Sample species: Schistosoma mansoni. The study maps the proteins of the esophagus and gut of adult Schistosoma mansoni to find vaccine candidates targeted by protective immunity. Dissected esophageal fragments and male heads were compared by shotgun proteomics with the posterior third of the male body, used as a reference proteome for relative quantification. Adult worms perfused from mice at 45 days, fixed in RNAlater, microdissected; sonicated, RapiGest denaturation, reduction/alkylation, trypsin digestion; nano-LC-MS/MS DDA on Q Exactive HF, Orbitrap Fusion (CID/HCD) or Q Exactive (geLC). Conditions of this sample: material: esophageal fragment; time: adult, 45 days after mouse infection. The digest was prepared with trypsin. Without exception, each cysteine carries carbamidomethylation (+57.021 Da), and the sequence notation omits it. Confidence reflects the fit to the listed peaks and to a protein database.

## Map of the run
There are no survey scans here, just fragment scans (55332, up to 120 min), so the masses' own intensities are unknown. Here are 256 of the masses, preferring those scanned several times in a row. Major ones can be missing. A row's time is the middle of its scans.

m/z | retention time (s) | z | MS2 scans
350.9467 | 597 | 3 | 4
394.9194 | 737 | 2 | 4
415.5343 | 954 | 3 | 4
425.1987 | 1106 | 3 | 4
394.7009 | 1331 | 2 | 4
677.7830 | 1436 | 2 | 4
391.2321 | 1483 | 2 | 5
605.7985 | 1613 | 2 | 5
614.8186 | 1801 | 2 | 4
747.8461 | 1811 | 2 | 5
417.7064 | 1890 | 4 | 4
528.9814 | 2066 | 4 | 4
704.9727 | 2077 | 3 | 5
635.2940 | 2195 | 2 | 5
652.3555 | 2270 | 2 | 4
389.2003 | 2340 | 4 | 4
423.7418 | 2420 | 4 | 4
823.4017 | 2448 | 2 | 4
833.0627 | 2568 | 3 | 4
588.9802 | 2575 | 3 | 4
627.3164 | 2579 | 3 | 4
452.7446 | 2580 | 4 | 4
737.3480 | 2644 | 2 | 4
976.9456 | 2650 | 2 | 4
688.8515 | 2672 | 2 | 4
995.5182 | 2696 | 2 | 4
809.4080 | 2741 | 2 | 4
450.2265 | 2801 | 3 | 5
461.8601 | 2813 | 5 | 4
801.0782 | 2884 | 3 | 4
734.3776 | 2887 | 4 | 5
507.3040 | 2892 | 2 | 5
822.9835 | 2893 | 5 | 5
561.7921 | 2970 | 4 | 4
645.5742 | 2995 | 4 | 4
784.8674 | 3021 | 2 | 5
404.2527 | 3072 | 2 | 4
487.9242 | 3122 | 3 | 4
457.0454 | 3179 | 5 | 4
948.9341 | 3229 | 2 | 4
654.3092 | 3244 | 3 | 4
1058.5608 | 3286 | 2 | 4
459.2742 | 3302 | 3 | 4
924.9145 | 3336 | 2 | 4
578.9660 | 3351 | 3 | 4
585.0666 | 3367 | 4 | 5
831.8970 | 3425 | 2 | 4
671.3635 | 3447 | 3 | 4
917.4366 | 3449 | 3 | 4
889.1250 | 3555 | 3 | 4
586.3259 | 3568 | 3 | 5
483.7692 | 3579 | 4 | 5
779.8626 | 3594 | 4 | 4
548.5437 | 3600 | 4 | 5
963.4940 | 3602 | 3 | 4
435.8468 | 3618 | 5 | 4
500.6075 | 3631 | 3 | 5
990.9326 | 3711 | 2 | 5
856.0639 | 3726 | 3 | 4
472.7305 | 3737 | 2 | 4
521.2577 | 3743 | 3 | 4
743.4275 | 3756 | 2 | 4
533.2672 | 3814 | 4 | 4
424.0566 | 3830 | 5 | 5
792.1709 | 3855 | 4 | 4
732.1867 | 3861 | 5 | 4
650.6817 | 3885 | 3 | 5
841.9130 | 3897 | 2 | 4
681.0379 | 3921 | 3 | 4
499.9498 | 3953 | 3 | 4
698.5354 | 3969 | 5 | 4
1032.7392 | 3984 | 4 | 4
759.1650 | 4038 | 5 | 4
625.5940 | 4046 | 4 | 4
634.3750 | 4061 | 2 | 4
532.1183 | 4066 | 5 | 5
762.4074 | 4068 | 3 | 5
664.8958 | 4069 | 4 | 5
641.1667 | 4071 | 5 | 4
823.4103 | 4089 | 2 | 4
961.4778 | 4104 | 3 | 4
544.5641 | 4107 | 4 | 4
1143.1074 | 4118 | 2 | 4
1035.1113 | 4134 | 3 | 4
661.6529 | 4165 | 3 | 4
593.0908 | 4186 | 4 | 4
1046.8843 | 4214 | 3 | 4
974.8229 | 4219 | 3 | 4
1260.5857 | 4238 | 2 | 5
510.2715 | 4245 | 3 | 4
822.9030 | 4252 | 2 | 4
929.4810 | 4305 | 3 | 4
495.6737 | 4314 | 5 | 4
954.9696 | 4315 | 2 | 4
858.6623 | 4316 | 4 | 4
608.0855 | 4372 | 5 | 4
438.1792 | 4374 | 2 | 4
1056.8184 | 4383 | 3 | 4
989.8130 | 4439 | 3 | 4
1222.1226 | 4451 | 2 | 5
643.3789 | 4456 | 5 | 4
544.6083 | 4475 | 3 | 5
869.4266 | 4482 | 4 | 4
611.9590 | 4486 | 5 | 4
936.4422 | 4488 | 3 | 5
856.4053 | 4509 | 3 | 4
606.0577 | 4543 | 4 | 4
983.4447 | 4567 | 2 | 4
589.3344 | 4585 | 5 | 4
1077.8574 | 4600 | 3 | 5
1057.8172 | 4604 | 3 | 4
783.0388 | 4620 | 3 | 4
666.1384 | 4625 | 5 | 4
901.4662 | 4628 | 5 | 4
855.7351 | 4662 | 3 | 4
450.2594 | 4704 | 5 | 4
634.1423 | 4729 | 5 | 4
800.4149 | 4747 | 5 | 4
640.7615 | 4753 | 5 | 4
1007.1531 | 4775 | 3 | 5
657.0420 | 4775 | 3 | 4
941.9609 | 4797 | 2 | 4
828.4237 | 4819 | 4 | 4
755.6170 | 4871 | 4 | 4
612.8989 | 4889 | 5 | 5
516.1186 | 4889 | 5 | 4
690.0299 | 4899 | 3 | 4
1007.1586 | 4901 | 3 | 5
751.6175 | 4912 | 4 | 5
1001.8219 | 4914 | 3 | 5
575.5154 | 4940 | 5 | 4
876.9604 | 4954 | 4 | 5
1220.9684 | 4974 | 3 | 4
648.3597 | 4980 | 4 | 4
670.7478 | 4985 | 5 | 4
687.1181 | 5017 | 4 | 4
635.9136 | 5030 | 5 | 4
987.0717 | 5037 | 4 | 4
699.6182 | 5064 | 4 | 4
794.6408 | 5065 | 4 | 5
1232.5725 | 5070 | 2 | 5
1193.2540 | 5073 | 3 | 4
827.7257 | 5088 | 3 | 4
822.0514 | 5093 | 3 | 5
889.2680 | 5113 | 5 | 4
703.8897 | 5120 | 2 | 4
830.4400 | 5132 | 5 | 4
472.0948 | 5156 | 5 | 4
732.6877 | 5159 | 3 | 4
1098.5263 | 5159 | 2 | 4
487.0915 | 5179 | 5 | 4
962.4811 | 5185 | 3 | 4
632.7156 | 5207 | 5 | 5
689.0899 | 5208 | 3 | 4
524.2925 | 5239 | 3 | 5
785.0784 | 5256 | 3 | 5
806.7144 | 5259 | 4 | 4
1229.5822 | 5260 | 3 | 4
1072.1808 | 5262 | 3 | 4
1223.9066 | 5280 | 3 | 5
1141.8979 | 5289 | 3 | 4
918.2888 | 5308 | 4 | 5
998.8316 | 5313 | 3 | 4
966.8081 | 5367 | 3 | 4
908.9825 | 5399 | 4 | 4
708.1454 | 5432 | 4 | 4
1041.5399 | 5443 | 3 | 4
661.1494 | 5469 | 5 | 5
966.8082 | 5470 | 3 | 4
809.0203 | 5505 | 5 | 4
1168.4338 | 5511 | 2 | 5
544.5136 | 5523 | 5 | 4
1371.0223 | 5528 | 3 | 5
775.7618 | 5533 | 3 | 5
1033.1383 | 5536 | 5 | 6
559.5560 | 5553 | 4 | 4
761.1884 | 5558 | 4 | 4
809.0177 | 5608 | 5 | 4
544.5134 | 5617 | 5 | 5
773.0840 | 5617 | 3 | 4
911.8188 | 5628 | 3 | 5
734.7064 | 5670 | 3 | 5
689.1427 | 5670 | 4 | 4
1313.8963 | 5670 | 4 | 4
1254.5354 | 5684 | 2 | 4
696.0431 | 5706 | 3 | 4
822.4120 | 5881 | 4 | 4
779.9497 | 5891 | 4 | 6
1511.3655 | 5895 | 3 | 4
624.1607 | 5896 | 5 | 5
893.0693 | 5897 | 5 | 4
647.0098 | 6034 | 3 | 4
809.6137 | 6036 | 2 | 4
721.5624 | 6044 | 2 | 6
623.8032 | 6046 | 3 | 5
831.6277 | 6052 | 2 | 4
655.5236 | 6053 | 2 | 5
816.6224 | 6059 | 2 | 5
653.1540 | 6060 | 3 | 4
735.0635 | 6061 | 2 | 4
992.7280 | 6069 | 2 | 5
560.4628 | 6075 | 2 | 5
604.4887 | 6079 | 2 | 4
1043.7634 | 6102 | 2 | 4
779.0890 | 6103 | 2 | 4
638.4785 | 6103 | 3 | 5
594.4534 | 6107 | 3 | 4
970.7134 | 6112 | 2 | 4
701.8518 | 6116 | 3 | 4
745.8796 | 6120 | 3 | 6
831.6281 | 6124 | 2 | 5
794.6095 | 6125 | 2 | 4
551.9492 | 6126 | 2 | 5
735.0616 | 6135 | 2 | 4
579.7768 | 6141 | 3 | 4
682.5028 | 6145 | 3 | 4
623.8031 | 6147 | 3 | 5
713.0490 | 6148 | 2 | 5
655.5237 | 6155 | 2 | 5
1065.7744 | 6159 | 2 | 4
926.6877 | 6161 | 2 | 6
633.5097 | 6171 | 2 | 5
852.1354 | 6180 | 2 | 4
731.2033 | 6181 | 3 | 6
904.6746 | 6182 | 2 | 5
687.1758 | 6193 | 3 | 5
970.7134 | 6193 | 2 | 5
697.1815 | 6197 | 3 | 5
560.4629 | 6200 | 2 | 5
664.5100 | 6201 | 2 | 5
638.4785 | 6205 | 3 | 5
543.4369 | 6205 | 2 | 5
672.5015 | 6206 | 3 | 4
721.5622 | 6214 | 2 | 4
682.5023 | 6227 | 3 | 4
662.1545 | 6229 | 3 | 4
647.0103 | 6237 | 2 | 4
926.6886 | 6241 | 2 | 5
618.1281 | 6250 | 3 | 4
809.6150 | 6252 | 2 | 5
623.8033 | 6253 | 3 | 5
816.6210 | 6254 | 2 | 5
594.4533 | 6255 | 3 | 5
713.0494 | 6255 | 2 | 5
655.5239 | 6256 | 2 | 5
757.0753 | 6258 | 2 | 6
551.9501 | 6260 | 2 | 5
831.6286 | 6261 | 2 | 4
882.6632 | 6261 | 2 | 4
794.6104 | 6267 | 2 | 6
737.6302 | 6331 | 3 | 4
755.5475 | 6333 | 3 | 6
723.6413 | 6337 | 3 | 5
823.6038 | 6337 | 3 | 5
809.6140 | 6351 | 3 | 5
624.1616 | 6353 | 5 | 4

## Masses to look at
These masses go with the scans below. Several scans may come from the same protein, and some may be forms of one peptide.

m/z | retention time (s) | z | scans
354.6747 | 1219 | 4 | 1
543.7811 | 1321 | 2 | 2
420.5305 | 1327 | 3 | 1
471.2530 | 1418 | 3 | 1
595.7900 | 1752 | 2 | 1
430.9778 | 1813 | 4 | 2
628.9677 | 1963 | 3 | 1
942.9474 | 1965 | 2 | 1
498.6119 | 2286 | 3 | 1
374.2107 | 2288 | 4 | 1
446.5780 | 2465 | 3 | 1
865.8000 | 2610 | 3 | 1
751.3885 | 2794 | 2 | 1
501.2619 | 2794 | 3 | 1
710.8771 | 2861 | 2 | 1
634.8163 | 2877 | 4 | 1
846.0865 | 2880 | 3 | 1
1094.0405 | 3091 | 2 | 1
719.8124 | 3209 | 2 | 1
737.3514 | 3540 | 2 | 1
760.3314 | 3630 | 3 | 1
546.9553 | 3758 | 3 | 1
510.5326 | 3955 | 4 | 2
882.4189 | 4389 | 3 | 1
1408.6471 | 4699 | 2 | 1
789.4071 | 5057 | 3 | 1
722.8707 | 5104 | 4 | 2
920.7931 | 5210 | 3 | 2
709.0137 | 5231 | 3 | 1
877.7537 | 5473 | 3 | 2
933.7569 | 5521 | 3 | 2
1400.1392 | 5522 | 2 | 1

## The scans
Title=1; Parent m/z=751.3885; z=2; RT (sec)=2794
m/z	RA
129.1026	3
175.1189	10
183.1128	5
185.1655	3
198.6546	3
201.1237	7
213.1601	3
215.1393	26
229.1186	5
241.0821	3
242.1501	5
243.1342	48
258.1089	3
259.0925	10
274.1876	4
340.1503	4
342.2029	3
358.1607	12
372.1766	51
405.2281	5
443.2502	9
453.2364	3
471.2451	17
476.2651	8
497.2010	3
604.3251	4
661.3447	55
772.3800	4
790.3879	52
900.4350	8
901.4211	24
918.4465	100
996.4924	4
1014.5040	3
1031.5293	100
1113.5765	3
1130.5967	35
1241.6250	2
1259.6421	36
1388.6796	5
Proposed peptide: IEEVIQEGQAMVR
Match confidence: high, 99%
Matched peaks: y1 at 175.1189, int VI-CO at 185.1655, int EV-CO at 201.1237, int VI at 213.1601, a2 at 215.1393, int EV at 229.1186, int EE-H2O at 241.0821, int IQ at 242.1501, b2 at 243.1342, int QE at 258.1089, int EE at 259.0925, y2 at 274.1876, int EEV-H2O at 340.1503, int EVI at 342.2029, int EEV at 358.1607, b3 at 372.1766, y3 at 405.2281, a4 at 443.2502, b4-H2O at 453.2364, b4 at 471.2451, y4 at 476.2651, y5 at 604.3251, y6 at 661.3447, y7-H2O at 772.3800, y7 at 790.3879, y8-H2O at 900.4350, y8-NH3 at 901.4211, y8 at 918.4465, y9-NH3 at 1014.5040, y9 at 1031.5293, y10-NH3 at 1113.5765, y10 at 1130.5967, y11-H2O at 1241.6250, y11 at 1259.6421, y12 at 1388.6796

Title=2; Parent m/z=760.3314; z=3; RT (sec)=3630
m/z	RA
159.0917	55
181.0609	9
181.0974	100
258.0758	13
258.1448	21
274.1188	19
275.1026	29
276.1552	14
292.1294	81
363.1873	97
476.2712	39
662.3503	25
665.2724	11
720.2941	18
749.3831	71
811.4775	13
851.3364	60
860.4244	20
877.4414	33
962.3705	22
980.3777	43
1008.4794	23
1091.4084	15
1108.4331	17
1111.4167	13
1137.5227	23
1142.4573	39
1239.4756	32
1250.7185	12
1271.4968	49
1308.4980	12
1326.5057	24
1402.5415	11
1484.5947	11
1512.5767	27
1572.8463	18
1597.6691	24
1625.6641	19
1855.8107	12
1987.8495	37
Proposed peptide: YQMFDRDADEMQSWISEK
Match confidence: high, 99%
Matched peaks: imm(W) at 159.0917, y2-H2O at 258.1448, b2-H2O at 274.1188, b2-NH3 at 275.1026, y2 at 276.1552, b2 at 292.1294, y3 at 363.1873, y4 at 476.2712, y5 at 662.3503, y6 at 749.3831, y7 at 877.4414, y8 at 1008.4794, y9 at 1137.5227, b9 at 1142.4573, b10 at 1271.4968, b11 at 1402.5415, b12-H2O at 1512.5767, y16 at 1987.8495

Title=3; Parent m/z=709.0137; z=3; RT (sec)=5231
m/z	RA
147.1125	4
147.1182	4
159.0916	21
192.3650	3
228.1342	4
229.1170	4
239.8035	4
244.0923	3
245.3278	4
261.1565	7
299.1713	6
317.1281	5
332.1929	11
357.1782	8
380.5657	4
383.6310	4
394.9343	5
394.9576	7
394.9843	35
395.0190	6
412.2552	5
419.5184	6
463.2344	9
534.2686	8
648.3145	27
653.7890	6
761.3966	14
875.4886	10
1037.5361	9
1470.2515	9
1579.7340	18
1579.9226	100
Proposed peptide: IDQLDETWSYLINAMANK
Match confidence: high, 99%
Matched peaks: y1 at 147.1125, imm(W) at 159.0916, b2 at 229.1170, y2 at 261.1565, int INA at 299.1713, int NAM at 317.1281, y3 at 332.1929, b3 at 357.1782, int LINA at 412.2552, y4 at 463.2344, y5 at 534.2686, y6 at 648.3145, y7 at 761.3966, y9 at 1037.5361

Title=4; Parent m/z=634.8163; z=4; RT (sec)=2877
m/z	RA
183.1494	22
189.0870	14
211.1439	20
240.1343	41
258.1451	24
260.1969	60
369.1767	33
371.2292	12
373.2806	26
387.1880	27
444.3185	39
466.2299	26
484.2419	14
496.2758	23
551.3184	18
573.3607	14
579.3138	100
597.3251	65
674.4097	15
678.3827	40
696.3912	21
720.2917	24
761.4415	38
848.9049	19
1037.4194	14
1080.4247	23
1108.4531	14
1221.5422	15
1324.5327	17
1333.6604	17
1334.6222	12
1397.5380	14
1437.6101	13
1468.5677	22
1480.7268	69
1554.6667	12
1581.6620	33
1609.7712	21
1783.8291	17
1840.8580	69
Proposed peptide: EKEPLVGSSEFGRDEDSTEALLK
Match confidence: high, 99%
Matched peaks: int PL-CO at 183.1494, int ST at 189.0870, int PL at 211.1439, b2-H2O at 240.1343, b2 at 258.1451, y2 at 260.1969, b3-H2O at 369.1767, y3 at 373.2806, b3 at 387.1880, y4 at 444.3185, b4-H2O at 466.2299, b4 at 484.2419, y5 at 573.3607, b5-H2O at 579.3138, b5 at 597.3251, y6 at 674.4097, b6-H2O at 678.3827, b6 at 696.3912, y7 at 761.4415, y15++ at 848.9049, y12 at 1333.6604, y13 at 1480.7268, y14 at 1609.7712, y16 at 1783.8291, y17 at 1840.8580

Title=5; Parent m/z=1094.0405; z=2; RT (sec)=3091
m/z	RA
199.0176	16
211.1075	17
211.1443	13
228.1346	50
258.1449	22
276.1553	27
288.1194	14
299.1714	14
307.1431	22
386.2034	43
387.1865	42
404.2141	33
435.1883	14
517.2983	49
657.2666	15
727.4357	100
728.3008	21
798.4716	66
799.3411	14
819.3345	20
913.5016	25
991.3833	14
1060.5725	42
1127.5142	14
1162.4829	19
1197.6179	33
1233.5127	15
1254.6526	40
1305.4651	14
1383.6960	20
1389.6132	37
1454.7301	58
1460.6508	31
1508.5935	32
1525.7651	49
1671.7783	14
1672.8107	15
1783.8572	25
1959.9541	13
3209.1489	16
Proposed peptide: VQADTFAAEGHFDAPIIQEK
Match confidence: high, 99%
Matched peaks: b2-NH3 at 211.1075, int PI at 211.1443, b2 at 228.1346, y2-H2O at 258.1449, y2 at 276.1553, int ADT at 288.1194, b3 at 299.1714, y3-H2O at 386.2034, y3-NH3 at 387.1865, y3 at 404.2141, int ADTF at 435.1883, y4 at 517.2983, y6 at 727.4357, y7 at 798.4716, y8 at 913.5016, y9 at 1060.5725, b11 at 1127.5142, y10 at 1197.6179, y11 at 1254.6526, y12 at 1383.6960, b13 at 1389.6132, y13 at 1454.7301, b14 at 1460.6508, y14 at 1525.7651, b17 at 1783.8572, y18 at 1959.9541

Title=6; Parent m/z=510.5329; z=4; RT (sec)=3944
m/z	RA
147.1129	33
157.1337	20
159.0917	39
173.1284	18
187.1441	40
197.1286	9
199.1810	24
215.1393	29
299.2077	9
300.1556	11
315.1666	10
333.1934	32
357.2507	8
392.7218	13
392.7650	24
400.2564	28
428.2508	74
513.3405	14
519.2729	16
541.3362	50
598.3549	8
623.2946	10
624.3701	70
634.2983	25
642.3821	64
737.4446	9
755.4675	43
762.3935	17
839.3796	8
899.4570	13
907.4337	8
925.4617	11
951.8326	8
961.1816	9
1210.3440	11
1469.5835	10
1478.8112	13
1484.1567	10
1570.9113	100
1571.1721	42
Proposed peptide: KGEILTLLASNHKDWWK
Match confidence: high, 99%
Matched peaks: y1 at 147.1129, imm(W) at 159.0917, int LT-CO at 187.1441, int LT-H2O at 197.1286, int LT at 215.1393, int GEI at 300.1556, b3 at 315.1666, y2 at 333.1934, a4 at 400.2564, b4 at 428.2508, a5 at 513.3405, y3 at 519.2729, b5 at 541.3362, b6-H2O at 624.3701, y4 at 634.2983, b6 at 642.3821, b7 at 755.4675, y5 at 762.3935, y6 at 899.4570

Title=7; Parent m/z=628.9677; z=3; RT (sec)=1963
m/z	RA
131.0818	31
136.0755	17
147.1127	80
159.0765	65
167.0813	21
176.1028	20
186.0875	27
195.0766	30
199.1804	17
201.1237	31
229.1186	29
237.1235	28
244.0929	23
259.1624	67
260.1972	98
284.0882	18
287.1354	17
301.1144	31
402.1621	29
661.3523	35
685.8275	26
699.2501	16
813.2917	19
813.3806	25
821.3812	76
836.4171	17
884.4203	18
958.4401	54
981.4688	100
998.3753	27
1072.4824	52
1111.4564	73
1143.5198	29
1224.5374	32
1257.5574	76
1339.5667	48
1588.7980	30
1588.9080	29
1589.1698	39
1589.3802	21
Proposed peptide: TGQDLLNANHCNSAEIK
Match confidence: high, 99%
Matched peaks: a2 at 131.0818, y1 at 147.1127, b2 at 159.0765, int GQ at 186.0875, int DL-CO at 201.1237, int DL at 229.1186, int QD at 244.0929, y2 at 260.1972, b3 at 287.1354, int GQD at 301.1144, b4 at 402.1621, y6 at 661.3523, y12++ at 685.8275, y7 at 821.3812, y8 at 958.4401, y9 at 1072.4824, y10 at 1143.5198, b11 at 1224.5374, y11 at 1257.5574

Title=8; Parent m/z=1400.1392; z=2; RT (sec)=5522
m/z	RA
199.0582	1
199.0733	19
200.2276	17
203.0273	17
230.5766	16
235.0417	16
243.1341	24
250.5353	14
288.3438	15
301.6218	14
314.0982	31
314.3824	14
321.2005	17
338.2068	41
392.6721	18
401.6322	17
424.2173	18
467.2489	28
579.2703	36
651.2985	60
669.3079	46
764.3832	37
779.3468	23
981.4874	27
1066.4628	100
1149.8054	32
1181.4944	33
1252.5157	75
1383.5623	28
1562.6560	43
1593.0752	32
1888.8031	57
Proposed peptide: (-17.03)-QLLEDSLQAQQYFADASEAESWMR
Match confidence: fairly high, 90%
Matched peaks: int LE at 243.1341, b3 at 338.2068, b4 at 467.2489, y4 at 579.2703, b6-H2O at 651.2985, b6 at 669.3079, b7-H2O at 764.3832, y6 at 779.3468, b9 at 981.4874, y9 at 1066.4628, y10 at 1181.4944, y11 at 1252.5157, y13 at 1562.6560

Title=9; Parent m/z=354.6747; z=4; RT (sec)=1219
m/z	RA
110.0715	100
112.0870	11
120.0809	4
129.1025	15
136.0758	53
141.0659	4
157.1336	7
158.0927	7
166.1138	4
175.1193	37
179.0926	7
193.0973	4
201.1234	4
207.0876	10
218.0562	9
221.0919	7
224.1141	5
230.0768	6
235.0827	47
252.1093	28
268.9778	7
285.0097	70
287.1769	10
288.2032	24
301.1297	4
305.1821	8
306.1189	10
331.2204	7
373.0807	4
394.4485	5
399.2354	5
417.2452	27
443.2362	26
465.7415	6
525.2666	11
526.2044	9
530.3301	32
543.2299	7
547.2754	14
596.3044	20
Proposed peptide: ANHYGANDIERR
Match confidence: high, 99%
Matched peaks: imm(H) at 110.0715, imm(R-NH3) at 112.0870, imm(Y) at 136.0758, a2 at 158.0927, y2++ at 166.1138, y1 at 175.1193, int YG-CO at 193.0973, int YG at 221.0919, int NH-CO at 224.1141, int ND at 230.0768, int NH at 252.1093, y4++ at 287.1769, int HY at 301.1297, b3-NH3 at 306.1189, y2 at 331.2204, int IER at 399.2354, y3-NH3 at 443.2362, y8++ at 465.7415, b5-NH3 at 526.2044, b5 at 543.2299, y9++ at 547.2754

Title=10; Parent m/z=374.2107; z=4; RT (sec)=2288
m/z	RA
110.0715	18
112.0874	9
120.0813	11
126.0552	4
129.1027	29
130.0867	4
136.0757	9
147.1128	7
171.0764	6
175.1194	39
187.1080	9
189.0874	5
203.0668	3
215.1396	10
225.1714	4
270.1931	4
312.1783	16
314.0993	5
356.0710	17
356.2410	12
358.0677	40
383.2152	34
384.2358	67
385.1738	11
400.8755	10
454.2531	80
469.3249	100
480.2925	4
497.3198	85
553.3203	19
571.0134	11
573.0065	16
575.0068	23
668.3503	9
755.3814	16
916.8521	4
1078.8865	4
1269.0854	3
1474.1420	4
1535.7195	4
Proposed peptide: RLNLLESDVAAHR
Match confidence: high, 99%
Matched peaks: imm(H) at 110.0715, imm(R-NH3) at 112.0874, y1 at 175.1194, int SD at 203.0668, b2 at 270.1931, y2 at 312.1783, a3 at 356.2410, y3 at 383.2152, b3 at 384.2358, y4 at 454.2531, a4 at 469.3249, b4-NH3 at 480.2925, b4 at 497.3198, y5 at 553.3203, y6 at 668.3503, y7 at 755.3814

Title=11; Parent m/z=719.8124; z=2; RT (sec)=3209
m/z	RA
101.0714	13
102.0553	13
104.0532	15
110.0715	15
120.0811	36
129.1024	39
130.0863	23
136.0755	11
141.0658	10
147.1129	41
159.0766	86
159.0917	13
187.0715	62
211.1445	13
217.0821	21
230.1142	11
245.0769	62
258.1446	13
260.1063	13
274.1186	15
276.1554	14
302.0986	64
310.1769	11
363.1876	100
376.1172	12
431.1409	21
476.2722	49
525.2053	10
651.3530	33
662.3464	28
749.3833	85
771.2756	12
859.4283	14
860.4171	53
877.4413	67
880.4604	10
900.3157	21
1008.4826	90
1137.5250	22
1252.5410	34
Relative to scan 2, the neutral mass is about 840.36 Da lighter. Shared peaks include scan 2's y2, y3, y4, y5, y6, y7, y8 and y9. Shifted by that mass: scan 2's b9 to 302.0986 (b3 here), b10 to 431.1409 (b4 here).
Proposed peptide: DADEMQSWISEK
Match confidence: high, 99%
Matched peaks: imm(Q) at 101.0714, imm(E) at 102.0553, imm(M) at 104.0532, y1-H2O at 129.1024, y1-NH3 at 130.0863, y1 at 147.1129, a2 at 159.0766, imm(W) at 159.0917, b2 at 187.0715, int SE at 217.0821, int DE at 245.0769, y2-H2O at 258.1446, int MQ at 260.1063, int SW at 274.1186, y2 at 276.1554, b3 at 302.0986, y3 at 363.1876, int DEM at 376.1172, b4 at 431.1409, y4 at 476.2722, y5 at 662.3464, y6 at 749.3833, y7-H2O at 859.4283, y7-NH3 at 860.4171, y7 at 877.4413, y8 at 1008.4826, y9 at 1137.5250, y10 at 1252.5410
Another precursor seems to contribute: SGHNEMDEPMFTQPLMYK (3+), giving y2 at 310.1769, b5 at 525.2053, y5 at 651.3530, b7 at 771.2756, y7 at 880.4604, b8 at 900.3157

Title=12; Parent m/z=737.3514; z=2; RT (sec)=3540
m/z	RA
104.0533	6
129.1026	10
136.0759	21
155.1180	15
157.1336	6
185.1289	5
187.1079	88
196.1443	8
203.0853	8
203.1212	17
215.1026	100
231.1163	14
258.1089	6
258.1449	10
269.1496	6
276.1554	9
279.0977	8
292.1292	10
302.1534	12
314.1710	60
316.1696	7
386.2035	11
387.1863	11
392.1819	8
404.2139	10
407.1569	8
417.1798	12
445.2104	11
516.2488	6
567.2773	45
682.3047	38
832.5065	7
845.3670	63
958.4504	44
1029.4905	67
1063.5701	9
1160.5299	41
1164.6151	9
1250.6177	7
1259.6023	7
Proposed peptide: DVVMALYDYQEK
Match confidence: high, 99%
Matched peaks: imm(M) at 104.0533, y1-H2O at 129.1026, imm(Y) at 136.0759, int AL-CO at 157.1336, int AL at 185.1289, a2 at 187.1079, int MA at 203.0853, int VM-CO at 203.1212, b2 at 215.1026, int VM at 231.1163, int QE at 258.1089, y2-H2O at 258.1449, y2 at 276.1554, int YD at 279.0977, int YQ at 292.1292, int VMA at 302.1534, b3 at 314.1710, int MAL at 316.1696, y3-H2O at 386.2035, y3-NH3 at 387.1863, int LYD at 392.1819, y3 at 404.2139, int DYQ at 407.1569, b4 at 445.2104, b5 at 516.2488, y4 at 567.2773, y5 at 682.3047, y6 at 845.3670, y7 at 958.4504, y8 at 1029.4905, y9 at 1160.5299, y10 at 1259.6023

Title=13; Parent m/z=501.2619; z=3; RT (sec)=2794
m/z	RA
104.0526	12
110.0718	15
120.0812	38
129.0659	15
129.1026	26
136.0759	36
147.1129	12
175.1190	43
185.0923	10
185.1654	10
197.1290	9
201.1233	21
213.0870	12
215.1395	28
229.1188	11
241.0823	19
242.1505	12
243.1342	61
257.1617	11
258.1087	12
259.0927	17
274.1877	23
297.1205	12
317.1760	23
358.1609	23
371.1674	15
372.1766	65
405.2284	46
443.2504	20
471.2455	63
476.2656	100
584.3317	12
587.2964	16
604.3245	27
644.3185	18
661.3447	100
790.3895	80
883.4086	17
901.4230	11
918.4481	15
Same neutral mass as scan 1, at another charge and at about the same time. Recurring here: scan 1's y1, y2, y3, y4, y5, y6, y7 and y8.
Proposed peptide: IEEVIQEGQAMVR
Match confidence: high, 99%
Matched peaks: imm(M) at 104.0526, y1 at 175.1190, int EV-CO at 201.1233, a2 at 215.1395, int EV at 229.1188, int EE-H2O at 241.0823, int IQ at 242.1505, b2 at 243.1342, y2-NH3 at 257.1617, int QE at 258.1087, int EE at 259.0927, y2 at 274.1877, int EEV at 358.1609, b3 at 372.1766, y3 at 405.2284, a4 at 443.2504, b4 at 471.2455, y4 at 476.2656, b5 at 584.3317, y5-NH3 at 587.2964, y5 at 604.3245, y6-NH3 at 644.3185, y6 at 661.3447, y7 at 790.3895, y8-NH3 at 901.4230, y8 at 918.4481

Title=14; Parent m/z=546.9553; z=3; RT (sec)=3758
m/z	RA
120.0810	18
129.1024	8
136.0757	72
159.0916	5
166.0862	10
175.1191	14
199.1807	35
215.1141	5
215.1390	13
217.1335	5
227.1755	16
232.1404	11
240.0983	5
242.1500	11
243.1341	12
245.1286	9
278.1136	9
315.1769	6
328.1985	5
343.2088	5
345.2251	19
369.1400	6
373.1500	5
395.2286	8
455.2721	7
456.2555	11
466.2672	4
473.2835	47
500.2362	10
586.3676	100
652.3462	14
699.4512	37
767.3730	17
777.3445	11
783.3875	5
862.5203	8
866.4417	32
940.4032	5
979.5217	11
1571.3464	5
Proposed peptide: LEEQYNYLLQLGR
Match confidence: high, 99%
Matched peaks: imm(Y) at 136.0757, y1 at 175.1191, y2-NH3 at 215.1141, a2 at 215.1390, y2 at 232.1404, int LQ at 242.1500, b2 at 243.1341, int YN at 278.1136, y3-NH3 at 328.1985, y3 at 345.2251, y4-H2O at 455.2721, y4-NH3 at 456.2555, y4 at 473.2835, b4 at 500.2362, y5 at 586.3676, y6 at 699.4512, b6 at 777.3445, y7 at 862.5203, b7 at 940.4032
Another precursor seems to contribute: ILVDWAFTK (2+), giving b2 at 227.1755, y3 at 395.2286, y4 at 466.2672, y5 at 652.3462, y6 at 767.3730, y7 at 866.4417, y8 at 979.5217

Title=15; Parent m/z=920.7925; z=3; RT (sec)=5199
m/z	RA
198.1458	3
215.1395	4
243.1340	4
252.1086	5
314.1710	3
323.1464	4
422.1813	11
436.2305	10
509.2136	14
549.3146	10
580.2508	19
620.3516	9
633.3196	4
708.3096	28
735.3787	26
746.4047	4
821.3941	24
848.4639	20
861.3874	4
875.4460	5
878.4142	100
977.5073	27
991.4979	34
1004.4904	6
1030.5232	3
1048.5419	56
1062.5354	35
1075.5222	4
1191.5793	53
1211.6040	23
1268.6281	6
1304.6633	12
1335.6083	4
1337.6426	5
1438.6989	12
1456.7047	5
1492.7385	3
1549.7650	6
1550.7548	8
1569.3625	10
Proposed peptide: HNALLADIEAYGSTIEALGIQASSCR
Match confidence: high, 99%
Matched peaks: int TI at 215.1395, int IE at 243.1340, b2 at 252.1086, int IEA at 314.1710, b3 at 323.1464, y3 at 422.1813, b4 at 436.2305, y4 at 509.2136, b5 at 549.3146, y5 at 580.2508, b6 at 620.3516, y6 at 708.3096, b7 at 735.3787, y7 at 821.3941, b8 at 848.4639, y8-NH3 at 861.3874, y8 at 878.4142, b9 at 977.5073, y9 at 991.4979, y19-H2O++ at 1004.4904, b10-H2O at 1030.5232, b10 at 1048.5419, y10 at 1062.5354, y11 at 1191.5793, b11 at 1211.6040, b12 at 1268.6281, y12 at 1304.6633, b13-H2O at 1337.6426, b14-H2O at 1438.6989, b14 at 1456.7047, y14 at 1492.7385, y15 at 1549.7650
Another precursor seems to contribute: YDEMVDAM(+15.99)KEVVEMAEELTVEER (3+), giving y5 at 633.3196, y6 at 746.4047, y7 at 875.4460, y9 at 1075.5222, y11 at 1335.6083

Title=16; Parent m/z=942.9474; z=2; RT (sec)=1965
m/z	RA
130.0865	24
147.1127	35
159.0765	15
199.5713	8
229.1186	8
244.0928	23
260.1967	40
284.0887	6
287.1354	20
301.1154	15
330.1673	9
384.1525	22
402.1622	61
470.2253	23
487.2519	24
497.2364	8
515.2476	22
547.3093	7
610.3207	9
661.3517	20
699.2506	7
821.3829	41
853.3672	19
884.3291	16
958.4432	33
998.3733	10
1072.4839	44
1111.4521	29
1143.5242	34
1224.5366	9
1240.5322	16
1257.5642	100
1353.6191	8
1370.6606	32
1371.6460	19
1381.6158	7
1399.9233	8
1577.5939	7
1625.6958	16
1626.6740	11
The same neutral mass as scan 7, in a different charge state and at about the same time. Recurring here: scan 7's y1, y2, y6, y7, y8, y9, y10 and y11.
Proposed peptide: TGQDLLNANHCNSAEIK
Match confidence: high, 99%
Matched peaks: y1-NH3 at 130.0865, y1 at 147.1127, b2 at 159.0765, int DL at 229.1186, int QD at 244.0928, y2 at 260.1967, b3 at 287.1354, int GQD at 301.1154, b4-H2O at 384.1525, b4 at 402.1622, a5 at 487.2519, b5-H2O at 497.2364, b5 at 515.2476, y5 at 547.3093, b6-H2O at 610.3207, y6 at 661.3517, y7 at 821.3829, y8 at 958.4432, y9 at 1072.4839, y10 at 1143.5242, b11 at 1224.5366, y11-NH3 at 1240.5322, y11 at 1257.5642, y12-NH3 at 1353.6191, y12 at 1370.6606, b15 at 1625.6958

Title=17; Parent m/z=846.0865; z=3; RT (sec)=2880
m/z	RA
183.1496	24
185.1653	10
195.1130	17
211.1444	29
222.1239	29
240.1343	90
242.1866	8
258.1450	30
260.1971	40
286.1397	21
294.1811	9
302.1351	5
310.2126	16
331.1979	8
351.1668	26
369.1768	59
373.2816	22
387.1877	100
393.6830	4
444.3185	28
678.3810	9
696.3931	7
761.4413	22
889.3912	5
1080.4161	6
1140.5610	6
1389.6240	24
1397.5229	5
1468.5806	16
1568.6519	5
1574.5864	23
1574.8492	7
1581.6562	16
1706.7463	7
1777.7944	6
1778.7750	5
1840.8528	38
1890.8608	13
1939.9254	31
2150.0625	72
The same neutral mass as scan 4, in a different charge state and at about the same time. Shared peaks include scan 4's b2, b3, b6, y2, y3, y4, y7 and y17.
Proposed peptide: EKEPLVGSSEFGRDEDSTEALLK
Match confidence: fairly high, 90%
Matched peaks: int PL-CO at 183.1496, int PL at 211.1444, b2-H2O at 240.1343, y2-H2O at 242.1866, b2 at 258.1450, y2 at 260.1971, int TEA at 302.1351, int PLV at 310.2126, b3-H2O at 369.1768, y3 at 373.2816, b3 at 387.1877, y4 at 444.3185, b6-H2O at 678.3810, b6 at 696.3931, y7 at 761.4413, y17 at 1840.8528, y18 at 1939.9254, y20 at 2150.0625

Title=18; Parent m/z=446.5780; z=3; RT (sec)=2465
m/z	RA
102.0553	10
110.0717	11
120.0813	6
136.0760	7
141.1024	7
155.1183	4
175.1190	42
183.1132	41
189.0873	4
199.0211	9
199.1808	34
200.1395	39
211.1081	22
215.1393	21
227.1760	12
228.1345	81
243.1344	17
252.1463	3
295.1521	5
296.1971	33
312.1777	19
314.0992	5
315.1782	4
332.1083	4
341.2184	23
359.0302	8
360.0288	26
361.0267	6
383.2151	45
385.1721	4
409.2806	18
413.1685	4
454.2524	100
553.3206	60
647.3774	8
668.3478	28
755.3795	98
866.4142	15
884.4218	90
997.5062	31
Against scan 10, this peptide measures about 156.10 Da lighter. Recurring here: scan 10's y1, y2, y3, y4, y5, y6 and y7. Moved by the same mass: scan 10's b3 to 228.1345 (b2 here), b4 to 341.2184 (b3 here).
Proposed peptide: LNLLESDVAAHR
Match confidence: high, 99%
Matched peaks: imm(E) at 102.0553, imm(H) at 110.0717, y1 at 175.1190, int LL-CO at 199.1808, a2 at 200.1395, b2-NH3 at 211.1081, int LE-CO at 215.1393, int LL at 227.1760, b2 at 228.1345, int LE at 243.1344, y2-NH3 at 295.1521, y2 at 312.1777, int ESD-H2O at 314.0992, int ESD at 332.1083, b3 at 341.2184, y3 at 383.2151, y4 at 454.2524, y5 at 553.3206, y6 at 668.3478, y7 at 755.3795, y8-H2O at 866.4142, y8 at 884.4218, y9 at 997.5062

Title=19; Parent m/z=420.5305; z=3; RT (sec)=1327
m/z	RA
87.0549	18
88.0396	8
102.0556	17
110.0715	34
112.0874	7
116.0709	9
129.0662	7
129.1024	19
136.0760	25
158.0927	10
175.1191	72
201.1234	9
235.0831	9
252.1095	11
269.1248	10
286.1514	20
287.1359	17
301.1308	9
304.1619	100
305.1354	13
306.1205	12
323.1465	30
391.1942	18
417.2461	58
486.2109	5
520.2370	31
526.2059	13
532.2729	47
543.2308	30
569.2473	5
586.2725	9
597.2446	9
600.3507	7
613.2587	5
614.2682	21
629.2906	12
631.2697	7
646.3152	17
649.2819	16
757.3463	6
Proposed peptide: ANHYGANDIER
Match confidence: high, 99%
Matched peaks: imm(N) at 87.0549, imm(D) at 88.0396, imm(E) at 102.0556, imm(H) at 110.0715, imm(R-NH3) at 112.0874, int GA at 129.0662, imm(Y) at 136.0760, a2 at 158.0927, y1 at 175.1191, int NH at 252.1095, y2-H2O at 286.1514, y2-NH3 at 287.1359, int HY at 301.1308, y2 at 304.1619, b3-H2O at 305.1354, b3-NH3 at 306.1205, b3 at 323.1465, y3 at 417.2461, b4 at 486.2109, b5-NH3 at 526.2059, y4 at 532.2729, b5 at 543.2308, a6 at 586.2725, b6-NH3 at 597.2446, b6 at 614.2682, y5-NH3 at 629.2906, y5 at 646.3152, y7-NH3 at 757.3463

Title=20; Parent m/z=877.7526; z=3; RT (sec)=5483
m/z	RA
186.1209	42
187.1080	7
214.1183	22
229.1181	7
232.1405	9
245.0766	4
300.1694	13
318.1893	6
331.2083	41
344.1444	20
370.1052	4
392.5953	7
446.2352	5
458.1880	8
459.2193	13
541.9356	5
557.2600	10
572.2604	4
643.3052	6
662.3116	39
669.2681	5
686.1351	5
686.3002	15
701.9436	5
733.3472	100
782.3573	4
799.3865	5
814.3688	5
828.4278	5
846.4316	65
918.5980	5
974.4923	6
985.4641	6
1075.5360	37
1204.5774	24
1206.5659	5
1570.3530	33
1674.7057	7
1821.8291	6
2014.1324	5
Proposed peptide: NVEDVELWLDDVETQIASEDVGR
Match confidence: high, 99%
Matched peaks: a2 at 186.1209, b2 at 214.1183, int VE at 229.1181, y2 at 232.1405, int ED at 245.0766, int LW at 300.1694, y3 at 331.2083, int VED at 344.1444, y4 at 446.2352, b4 at 458.1880, b5 at 557.2600, y6 at 662.3116, b6-NH3 at 669.2681, b6 at 686.3002, y7 at 733.3472, b7-NH3 at 782.3573, b7 at 799.3865, y8-H2O at 828.4278, y8 at 846.4316, y9 at 974.4923, b8 at 985.4641, y10 at 1075.5360, y11 at 1204.5774

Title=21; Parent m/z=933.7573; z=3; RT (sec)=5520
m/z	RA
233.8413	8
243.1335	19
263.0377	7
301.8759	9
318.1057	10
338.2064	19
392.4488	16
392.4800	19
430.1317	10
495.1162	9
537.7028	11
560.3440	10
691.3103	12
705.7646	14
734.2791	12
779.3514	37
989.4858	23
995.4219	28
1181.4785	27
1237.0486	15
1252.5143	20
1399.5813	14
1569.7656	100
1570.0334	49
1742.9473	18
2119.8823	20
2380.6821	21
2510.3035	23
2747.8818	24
The same neutral mass as scan 8, at another charge and at about the same time. Shared peaks include that scan's b3, y6, y10 and y11.
Proposed peptide: (-17.03)-QLLEDSLQAQQYFADASEAESWMR
Match confidence: fairly high, 90%
Matched peaks: b3 at 338.2064, y6 at 779.3514, y8 at 995.4219, y10 at 1181.4785, y11 at 1252.5143, y12 at 1399.5813

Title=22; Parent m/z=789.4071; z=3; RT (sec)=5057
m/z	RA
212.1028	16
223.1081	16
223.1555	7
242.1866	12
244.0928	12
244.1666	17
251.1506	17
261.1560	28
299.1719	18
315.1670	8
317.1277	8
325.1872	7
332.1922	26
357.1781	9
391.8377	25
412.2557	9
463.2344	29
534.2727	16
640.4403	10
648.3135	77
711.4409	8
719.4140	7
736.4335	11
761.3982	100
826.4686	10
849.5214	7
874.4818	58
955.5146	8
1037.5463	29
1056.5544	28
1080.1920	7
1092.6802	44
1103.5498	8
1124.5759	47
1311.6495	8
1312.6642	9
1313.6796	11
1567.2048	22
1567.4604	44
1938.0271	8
Compared with scan 3, the neutral mass is about 241.18 Da heavier. Shared peaks include scan 3's y2, y3, y4, y5, y6, y7 and y9.
Proposed peptide: LKIDQLDETWSYLINAMANK
Match confidence: high, 99%
Matched peaks: b2 at 242.1866, int DQ at 244.0928, y2 at 261.1560, int INA at 299.1719, y3-NH3 at 315.1670, int NAM at 317.1277, y3 at 332.1922, int IDQ at 357.1781, int LINA at 412.2557, y4 at 463.2344, y5 at 534.2727, y6 at 648.3135, b6 at 711.4409, y7 at 761.3982, b7 at 826.4686, y8 at 874.4818, b8 at 955.5146, y9 at 1037.5463, b9 at 1056.5544, y10 at 1124.5759, b11-H2O at 1311.6495, b11-H2O iso1 at 1312.6642

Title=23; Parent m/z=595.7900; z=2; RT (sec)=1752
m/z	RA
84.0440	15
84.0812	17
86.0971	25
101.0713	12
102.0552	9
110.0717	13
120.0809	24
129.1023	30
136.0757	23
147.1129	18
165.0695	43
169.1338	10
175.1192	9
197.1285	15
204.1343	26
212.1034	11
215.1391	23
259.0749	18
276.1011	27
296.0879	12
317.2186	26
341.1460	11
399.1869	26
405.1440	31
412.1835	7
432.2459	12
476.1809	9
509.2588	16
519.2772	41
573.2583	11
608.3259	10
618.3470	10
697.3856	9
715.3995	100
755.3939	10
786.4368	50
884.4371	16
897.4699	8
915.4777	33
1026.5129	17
Proposed peptide: M(+15.99)QEAPVSDLGK
Match confidence: high, 99%
Matched peaks: imm(E-H2O) at 84.0440, imm(K-NH3) at 84.0812, imm(L/I) at 86.0971, imm(Q) at 101.0713, imm(E) at 102.0552, y1-H2O at 129.1023, y1 at 147.1129, int PV-CO at 169.1338, int PV at 197.1285, y2 at 204.1343, b2-CH4SO at 212.1034, b2-NH3 at 259.0749, b2 at 276.1011, y3 at 317.2186, b3-CH4SO at 341.1460, int PVSD at 399.1869, b3 at 405.1440, b4-CH4SO at 412.1835, y4 at 432.2459, b4 at 476.1809, y5 at 519.2772, y6 at 618.3470, y7-H2O at 697.3856, y7 at 715.3995, y8 at 786.4368, y9-H2O at 897.4699, y9 at 915.4777, y10-NH3 at 1026.5129

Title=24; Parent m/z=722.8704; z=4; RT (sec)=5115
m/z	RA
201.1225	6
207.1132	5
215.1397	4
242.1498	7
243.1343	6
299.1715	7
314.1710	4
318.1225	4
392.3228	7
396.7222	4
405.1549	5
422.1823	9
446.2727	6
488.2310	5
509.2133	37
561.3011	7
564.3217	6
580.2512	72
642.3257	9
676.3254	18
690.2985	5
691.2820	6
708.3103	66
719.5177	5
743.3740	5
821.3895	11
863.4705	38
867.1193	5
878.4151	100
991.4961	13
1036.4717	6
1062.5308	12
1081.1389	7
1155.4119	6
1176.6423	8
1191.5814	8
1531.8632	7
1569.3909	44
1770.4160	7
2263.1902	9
Relative to scan 15, this peptide measures about 128.10 Da heavier. Shared peaks include that scan's y4, y5, y6, y7, y8, y9, y10 and y11. Moved by the same mass: that scan's b4 to 564.3217 (b5 here), b7 to 863.4705 (b8 here), b10 to 1176.6423 (b11 here).
Proposed peptide: KHNALLADIEAYGSTIEALGIQASSCR
Match confidence: fairly high, 90%
Matched peaks: int TI at 215.1397, int IQ at 242.1498, int IE at 243.1343, int NAL at 299.1715, int IEA at 314.1710, y2-NH3 at 318.1225, y3-NH3 at 405.1549, y3 at 422.1823, y4 at 509.2133, b5 at 564.3217, y5 at 580.2512, y6-H2O at 690.2985, y6-NH3 at 691.2820, y6 at 708.3103, y7 at 821.3895, b8 at 863.4705, y8 at 878.4151, y9 at 991.4961, y10 at 1062.5308, b11 at 1176.6423, y11 at 1191.5814

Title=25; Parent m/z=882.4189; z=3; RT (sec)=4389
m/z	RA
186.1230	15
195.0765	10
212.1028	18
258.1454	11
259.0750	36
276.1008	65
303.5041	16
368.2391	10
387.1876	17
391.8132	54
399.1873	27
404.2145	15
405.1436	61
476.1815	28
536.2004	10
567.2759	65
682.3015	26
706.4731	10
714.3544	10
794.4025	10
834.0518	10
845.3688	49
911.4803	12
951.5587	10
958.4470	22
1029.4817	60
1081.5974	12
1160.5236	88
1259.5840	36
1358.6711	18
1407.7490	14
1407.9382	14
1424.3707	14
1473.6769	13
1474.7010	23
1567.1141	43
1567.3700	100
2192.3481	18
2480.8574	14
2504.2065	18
Relative to scan 23, this peptide measures about 1454.67 Da heavier. Shared peaks include scan 23's b2, b3 and b4.
Proposed peptide: M(+15.99)QEAPVSDLGKDVVMALYDYQEK
Match confidence: high, 99%
Matched peaks: int GK at 186.1230, b2-CH4SO at 212.1028, y2-H2O at 258.1454, b2-NH3 at 259.0750, b2 at 276.1008, y3-NH3 at 387.1876, int PVSD at 399.1873, y3 at 404.2145, b3 at 405.1436, b4 at 476.1815, int DYQE at 536.2004, y4 at 567.2759, y5 at 682.3015, y6 at 845.3688, y7 at 958.4470, y8 at 1029.4817, y9 at 1160.5236, y10 at 1259.5840, y11 at 1358.6711, y12 at 1473.6769

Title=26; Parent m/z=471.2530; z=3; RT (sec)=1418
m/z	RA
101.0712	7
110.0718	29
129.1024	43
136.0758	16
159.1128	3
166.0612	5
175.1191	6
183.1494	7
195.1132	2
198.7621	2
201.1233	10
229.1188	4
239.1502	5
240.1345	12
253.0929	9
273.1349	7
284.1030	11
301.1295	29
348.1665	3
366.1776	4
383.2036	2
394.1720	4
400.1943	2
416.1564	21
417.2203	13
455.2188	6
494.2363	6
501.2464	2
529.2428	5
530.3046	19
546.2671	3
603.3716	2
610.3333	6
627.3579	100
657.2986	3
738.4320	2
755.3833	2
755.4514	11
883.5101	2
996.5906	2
Proposed peptide: YHDLQKPLNQR
Match confidence: high, 99%
Matched peaks: imm(Q) at 101.0712, imm(H) at 110.0718, imm(Y) at 136.0758, y1 at 175.1191, int DL-CO at 201.1233, int DL at 229.1188, int HD at 253.0929, a2 at 273.1349, b2 at 301.1295, int HDL at 366.1776, y3-NH3 at 400.1943, b3 at 416.1564, y3 at 417.2203, int HDLQ at 494.2363, a4 at 501.2464, b4 at 529.2428, y4 at 530.3046, y5-NH3 at 610.3333, y5 at 627.3579, b5 at 657.2986, y6-NH3 at 738.4320, y6 at 755.4514, y7 at 883.5101, y8 at 996.5906

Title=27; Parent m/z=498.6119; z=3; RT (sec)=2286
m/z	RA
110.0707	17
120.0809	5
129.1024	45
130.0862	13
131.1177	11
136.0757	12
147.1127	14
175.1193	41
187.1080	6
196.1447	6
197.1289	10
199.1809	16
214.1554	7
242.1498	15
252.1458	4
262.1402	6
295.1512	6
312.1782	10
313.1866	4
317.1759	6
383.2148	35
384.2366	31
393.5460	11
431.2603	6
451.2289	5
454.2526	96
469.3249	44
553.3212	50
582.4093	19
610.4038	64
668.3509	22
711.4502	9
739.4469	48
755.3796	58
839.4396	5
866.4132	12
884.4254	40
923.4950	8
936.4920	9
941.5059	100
Same neutral mass as scan 10, at another charge and at about the same time. The peaks in common include that scan's b3, y1, y2, y3, y4, y5, y6 and y7.
Proposed peptide: RLNLLESDVAAHR
Match confidence: high, 99%
Matched peaks: imm(H) at 110.0707, y1 at 175.1193, int VAA at 242.1498, y2-NH3 at 295.1512, y2 at 312.1782, y3 at 383.2148, b3 at 384.2366, y4 at 454.2526, y5 at 553.3212, a5 at 582.4093, b5 at 610.4038, y6 at 668.3509, a6 at 711.4502, b6 at 739.4469, y7 at 755.3796, y8-H2O at 866.4132, y8 at 884.4254, b8-H2O at 923.4950, b8 at 941.5059

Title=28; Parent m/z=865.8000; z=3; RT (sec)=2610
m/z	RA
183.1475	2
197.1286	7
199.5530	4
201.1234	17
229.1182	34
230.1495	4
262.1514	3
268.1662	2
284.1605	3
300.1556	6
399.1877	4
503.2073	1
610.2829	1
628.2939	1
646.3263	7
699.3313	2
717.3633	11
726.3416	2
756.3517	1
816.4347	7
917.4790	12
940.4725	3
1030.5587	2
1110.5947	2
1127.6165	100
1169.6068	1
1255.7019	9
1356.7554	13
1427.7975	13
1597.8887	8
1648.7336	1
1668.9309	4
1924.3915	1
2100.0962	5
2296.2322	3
Proposed peptide: VEAPVSDTQAGLATKPLTVASQQQR
Match confidence: high, 99%
Matched peaks: int PV at 197.1286, a2 at 201.1234, b2 at 229.1182, int TK at 230.1495, int APV at 268.1662, int PVS at 284.1605, b3 at 300.1556, int PVSD at 399.1877, int PVSDTQ at 628.2939, y5 at 646.3263, y6 at 717.3633, y7 at 816.4347, y8 at 917.4790, y9 at 1030.5587, y10-NH3 at 1110.5947, y10 at 1127.6165, y11 at 1255.7019, y12 at 1356.7554, y13 at 1427.7975, y15 at 1597.8887, y16 at 1668.9309, y20 at 2100.0962, y22 at 2296.2322

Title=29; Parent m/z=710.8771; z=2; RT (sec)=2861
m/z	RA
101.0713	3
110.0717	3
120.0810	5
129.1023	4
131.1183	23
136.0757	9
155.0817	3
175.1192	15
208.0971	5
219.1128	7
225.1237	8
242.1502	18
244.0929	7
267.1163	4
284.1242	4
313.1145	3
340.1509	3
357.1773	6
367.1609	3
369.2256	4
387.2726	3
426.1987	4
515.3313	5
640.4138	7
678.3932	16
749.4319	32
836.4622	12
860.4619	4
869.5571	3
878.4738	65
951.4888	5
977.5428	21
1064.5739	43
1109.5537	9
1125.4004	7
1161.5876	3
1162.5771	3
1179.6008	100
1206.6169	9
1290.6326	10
Proposed peptide: LQDSVEAYQLVR
Match confidence: high, 99%
Matched peaks: imm(Q) at 101.0713, imm(Y) at 136.0757, y1 at 175.1192, b2-NH3 at 225.1237, b2 at 242.1502, int QD at 244.0929, b3-NH3 at 340.1509, b3 at 357.1773, y3 at 387.2726, b4-H2O at 426.1987, y4 at 515.3313, y5 at 678.3932, y6 at 749.4319, y7-H2O at 860.4619, y7 at 878.4738, y8 at 977.5428, y9 at 1064.5739, y10-H2O at 1161.5876, y10-NH3 at 1162.5771, y10 at 1179.6008, y11-NH3 at 1290.6326

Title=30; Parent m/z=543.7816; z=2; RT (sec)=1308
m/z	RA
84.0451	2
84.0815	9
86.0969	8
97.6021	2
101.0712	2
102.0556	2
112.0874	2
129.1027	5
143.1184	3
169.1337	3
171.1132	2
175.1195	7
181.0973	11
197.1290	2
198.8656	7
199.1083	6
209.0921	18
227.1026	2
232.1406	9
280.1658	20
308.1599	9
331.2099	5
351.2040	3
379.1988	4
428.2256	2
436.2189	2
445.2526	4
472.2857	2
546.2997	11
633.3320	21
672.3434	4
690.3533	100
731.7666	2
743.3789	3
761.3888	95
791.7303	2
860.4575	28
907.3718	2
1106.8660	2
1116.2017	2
Proposed peptide: EPVAGSTNVGR
Match confidence: high, 99%
Matched peaks: imm(E-H2O) at 84.0451, a1 at 102.0556, imm(R-NH3) at 112.0874, int VA-CO at 143.1184, int PV-CO at 169.1337, int VA at 171.1132, y1 at 175.1195, int PV at 197.1290, a2 at 199.1083, b2-H2O at 209.0921, b2 at 227.1026, y2 at 232.1406, b3-H2O at 308.1599, y3 at 331.2099, b4-H2O at 379.1988, y4-NH3 at 428.2256, b5-H2O at 436.2189, y4 at 445.2526, y5 at 546.2997, y6 at 633.3320, y7-H2O at 672.3434, y7 at 690.3533, y8-H2O at 743.3789, y8 at 761.3888, y9 at 860.4575

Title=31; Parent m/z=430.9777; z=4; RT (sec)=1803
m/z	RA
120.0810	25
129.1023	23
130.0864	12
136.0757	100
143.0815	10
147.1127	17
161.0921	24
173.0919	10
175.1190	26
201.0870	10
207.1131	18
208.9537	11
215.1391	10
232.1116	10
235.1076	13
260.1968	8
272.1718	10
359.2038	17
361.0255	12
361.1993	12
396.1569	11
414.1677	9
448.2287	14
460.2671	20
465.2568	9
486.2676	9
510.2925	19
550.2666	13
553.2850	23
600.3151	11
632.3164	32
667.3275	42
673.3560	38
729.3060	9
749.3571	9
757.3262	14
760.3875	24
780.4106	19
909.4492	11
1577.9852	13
Proposed peptide: KHQAIYAEINGHSPR
Match confidence: high, 99%
Matched peaks: imm(Y) at 136.0757, y1 at 175.1190, y2 at 272.1718, y3 at 359.2038, b4-NH3 at 448.2287, b4 at 465.2568, y5 at 553.2850, y6 at 667.3275, y7 at 780.4106, y8 at 909.4492

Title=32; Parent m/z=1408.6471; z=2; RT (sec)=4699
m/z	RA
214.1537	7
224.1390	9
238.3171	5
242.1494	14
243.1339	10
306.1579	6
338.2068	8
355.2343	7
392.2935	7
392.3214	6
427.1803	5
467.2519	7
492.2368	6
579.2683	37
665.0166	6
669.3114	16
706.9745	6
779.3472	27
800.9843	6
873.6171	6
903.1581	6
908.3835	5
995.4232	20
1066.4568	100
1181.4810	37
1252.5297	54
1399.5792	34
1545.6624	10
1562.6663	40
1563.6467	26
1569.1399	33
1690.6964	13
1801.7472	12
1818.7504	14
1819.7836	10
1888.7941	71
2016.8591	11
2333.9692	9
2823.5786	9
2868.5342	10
Compared with scan 8, the neutral mass is about 17.02 Da heavier. Shared peaks include that scan's y4, y6, y9, y10, y11 and y13.
Proposed peptide: QLLEDSLQAQQYFADASEAESWMR
Match confidence: high, 99%
Matched peaks: a2 at 214.1537, b2-H2O at 224.1390, b2 at 242.1494, int LE at 243.1339, y2 at 306.1579, b3-NH3 at 338.2068, b3 at 355.2343, b4-NH3 at 467.2519, y3 at 492.2368, y4 at 579.2683, b6-NH3 at 669.3114, y6 at 779.3472, y7 at 908.3835, y8 at 995.4232, y9 at 1066.4568, y10 at 1181.4810, y11 at 1252.5297, y12 at 1399.5792, y13 at 1562.6663, y14 at 1690.6964, y15-NH3 at 1801.7472, y15 at 1818.7504

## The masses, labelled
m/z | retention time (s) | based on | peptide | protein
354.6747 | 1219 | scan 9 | ANHYGANDIERR | Spectrin alpha chain (A0A5K4F8H0)
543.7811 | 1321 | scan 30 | EPVAGSTNVGR | Spectrin alpha chain (A0A5K4F8H0)
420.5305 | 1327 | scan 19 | ANHYGANDIER | Spectrin alpha chain (A0A5K4F8H0)
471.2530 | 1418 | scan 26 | YHDLQKPLNQR | Spectrin alpha chain (A0A5K4F8H0)
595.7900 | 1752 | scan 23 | M(+15.99)QEAPVSDLGK | Spectrin alpha chain (A0A5K4F8H0)
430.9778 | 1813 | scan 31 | KHQAIYAEINGHSPR | Spectrin alpha chain (A0A5K4F8H0)
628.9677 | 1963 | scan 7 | TGQDLLNANHCNSAEIK | Spectrin alpha chain (A0A5K4F8H0)
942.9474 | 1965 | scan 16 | TGQDLLNANHCNSAEIK | Spectrin alpha chain (A0A5K4F8H0)
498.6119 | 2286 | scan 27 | RLNLLESDVAAHR | Spectrin alpha chain (A0A5K4F8H0)
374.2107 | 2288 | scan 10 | RLNLLESDVAAHR | Spectrin alpha chain (A0A5K4F8H0)
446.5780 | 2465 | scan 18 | LNLLESDVAAHR | Spectrin alpha chain (A0A5K4F8H0)
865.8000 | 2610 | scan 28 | VEAPVSDTQAGLATKPLTVASQQQR | Spectrin alpha chain (A0A5K4F8H0)
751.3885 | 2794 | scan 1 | IEEVIQEGQAMVR | Spectrin alpha chain (A0A5K4F8H0)
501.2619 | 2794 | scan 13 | IEEVIQEGQAMVR | Spectrin alpha chain (A0A5K4F8H0)
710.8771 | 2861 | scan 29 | LQDSVEAYQLVR | Spectrin alpha chain (A0A5K4F8H0)
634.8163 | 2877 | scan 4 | EKEPLVGSSEFGRDEDSTEALLK | Spectrin alpha chain (A0A5K4F8H0)
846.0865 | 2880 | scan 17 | EKEPLVGSSEFGRDEDSTEALLK | Spectrin alpha chain (A0A5K4F8H0)
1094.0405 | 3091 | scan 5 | VQADTFAAEGHFDAPIIQEK | Spectrin alpha chain (A0A5K4F8H0)
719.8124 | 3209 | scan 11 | DADEMQSWISEK | Spectrin alpha chain (A0A5K4F8H0)
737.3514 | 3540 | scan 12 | DVVMALYDYQEK | Spectrin alpha chain (A0A5K4F8H0)
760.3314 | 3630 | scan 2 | YQMFDRDADEMQSWISEK | Spectrin alpha chain (A0A5K4F8H0)
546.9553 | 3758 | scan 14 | LEEQYNYLLQLGR | Spectrin alpha chain (A0A5K4F8H0)
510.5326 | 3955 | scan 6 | KGEILTLLASNHKDWWK | Spectrin alpha chain (A0A5K4F8H0)
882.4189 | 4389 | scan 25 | M(+15.99)QEAPVSDLGKDVVMALYDYQEK | Spectrin alpha chain (A0A5K4F8H0)
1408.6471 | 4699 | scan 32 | QLLEDSLQAQQYFADASEAESWMR | Spectrin alpha chain (A0A5K4F8H0)
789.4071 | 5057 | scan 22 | LKIDQLDETWSYLINAMANK | Spectrin alpha chain (A0A5K4F8H0)
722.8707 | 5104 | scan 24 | KHNALLADIEAYGSTIEALGIQASSCR | Spectrin alpha chain (A0A5K4F8H0)
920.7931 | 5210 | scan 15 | HNALLADIEAYGSTIEALGIQASSCR | Spectrin alpha chain (A0A5K4F8H0)
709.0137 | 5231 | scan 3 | IDQLDETWSYLINAMANK | Spectrin alpha chain (A0A5K4F8H0)
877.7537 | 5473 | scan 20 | NVEDVELWLDDVETQIASEDVGR | Spectrin alpha chain (A0A5K4F8H0)
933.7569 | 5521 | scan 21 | (-17.03)-QLLEDSLQAQQYFADASEAESWMR | Spectrin alpha chain (A0A5K4F8H0)
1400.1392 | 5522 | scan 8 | (-17.03)-QLLEDSLQAQQYFADASEAESWMR | Spectrin alpha chain (A0A5K4F8H0)

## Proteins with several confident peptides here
- Scans 1, 2, 3, 4, 5, 6, 7, 8, 9, 10, 11, 12, 13, 14, 15, 16, 17, 18, 19, 20, 21, 22, 23, 24, 25, 26, 27, 28, 29, 30, 31 and 32: 26 peptides of Spectrin alpha chain (A0A5K4F8H0). These scans cover residues 577-594, 636-672, 688-710, 721-733, 741-760, 768-778, 806-816, 827-866, 886-982, 991-1007, 1025-1062 and 1068-1079 of its 2413 residues.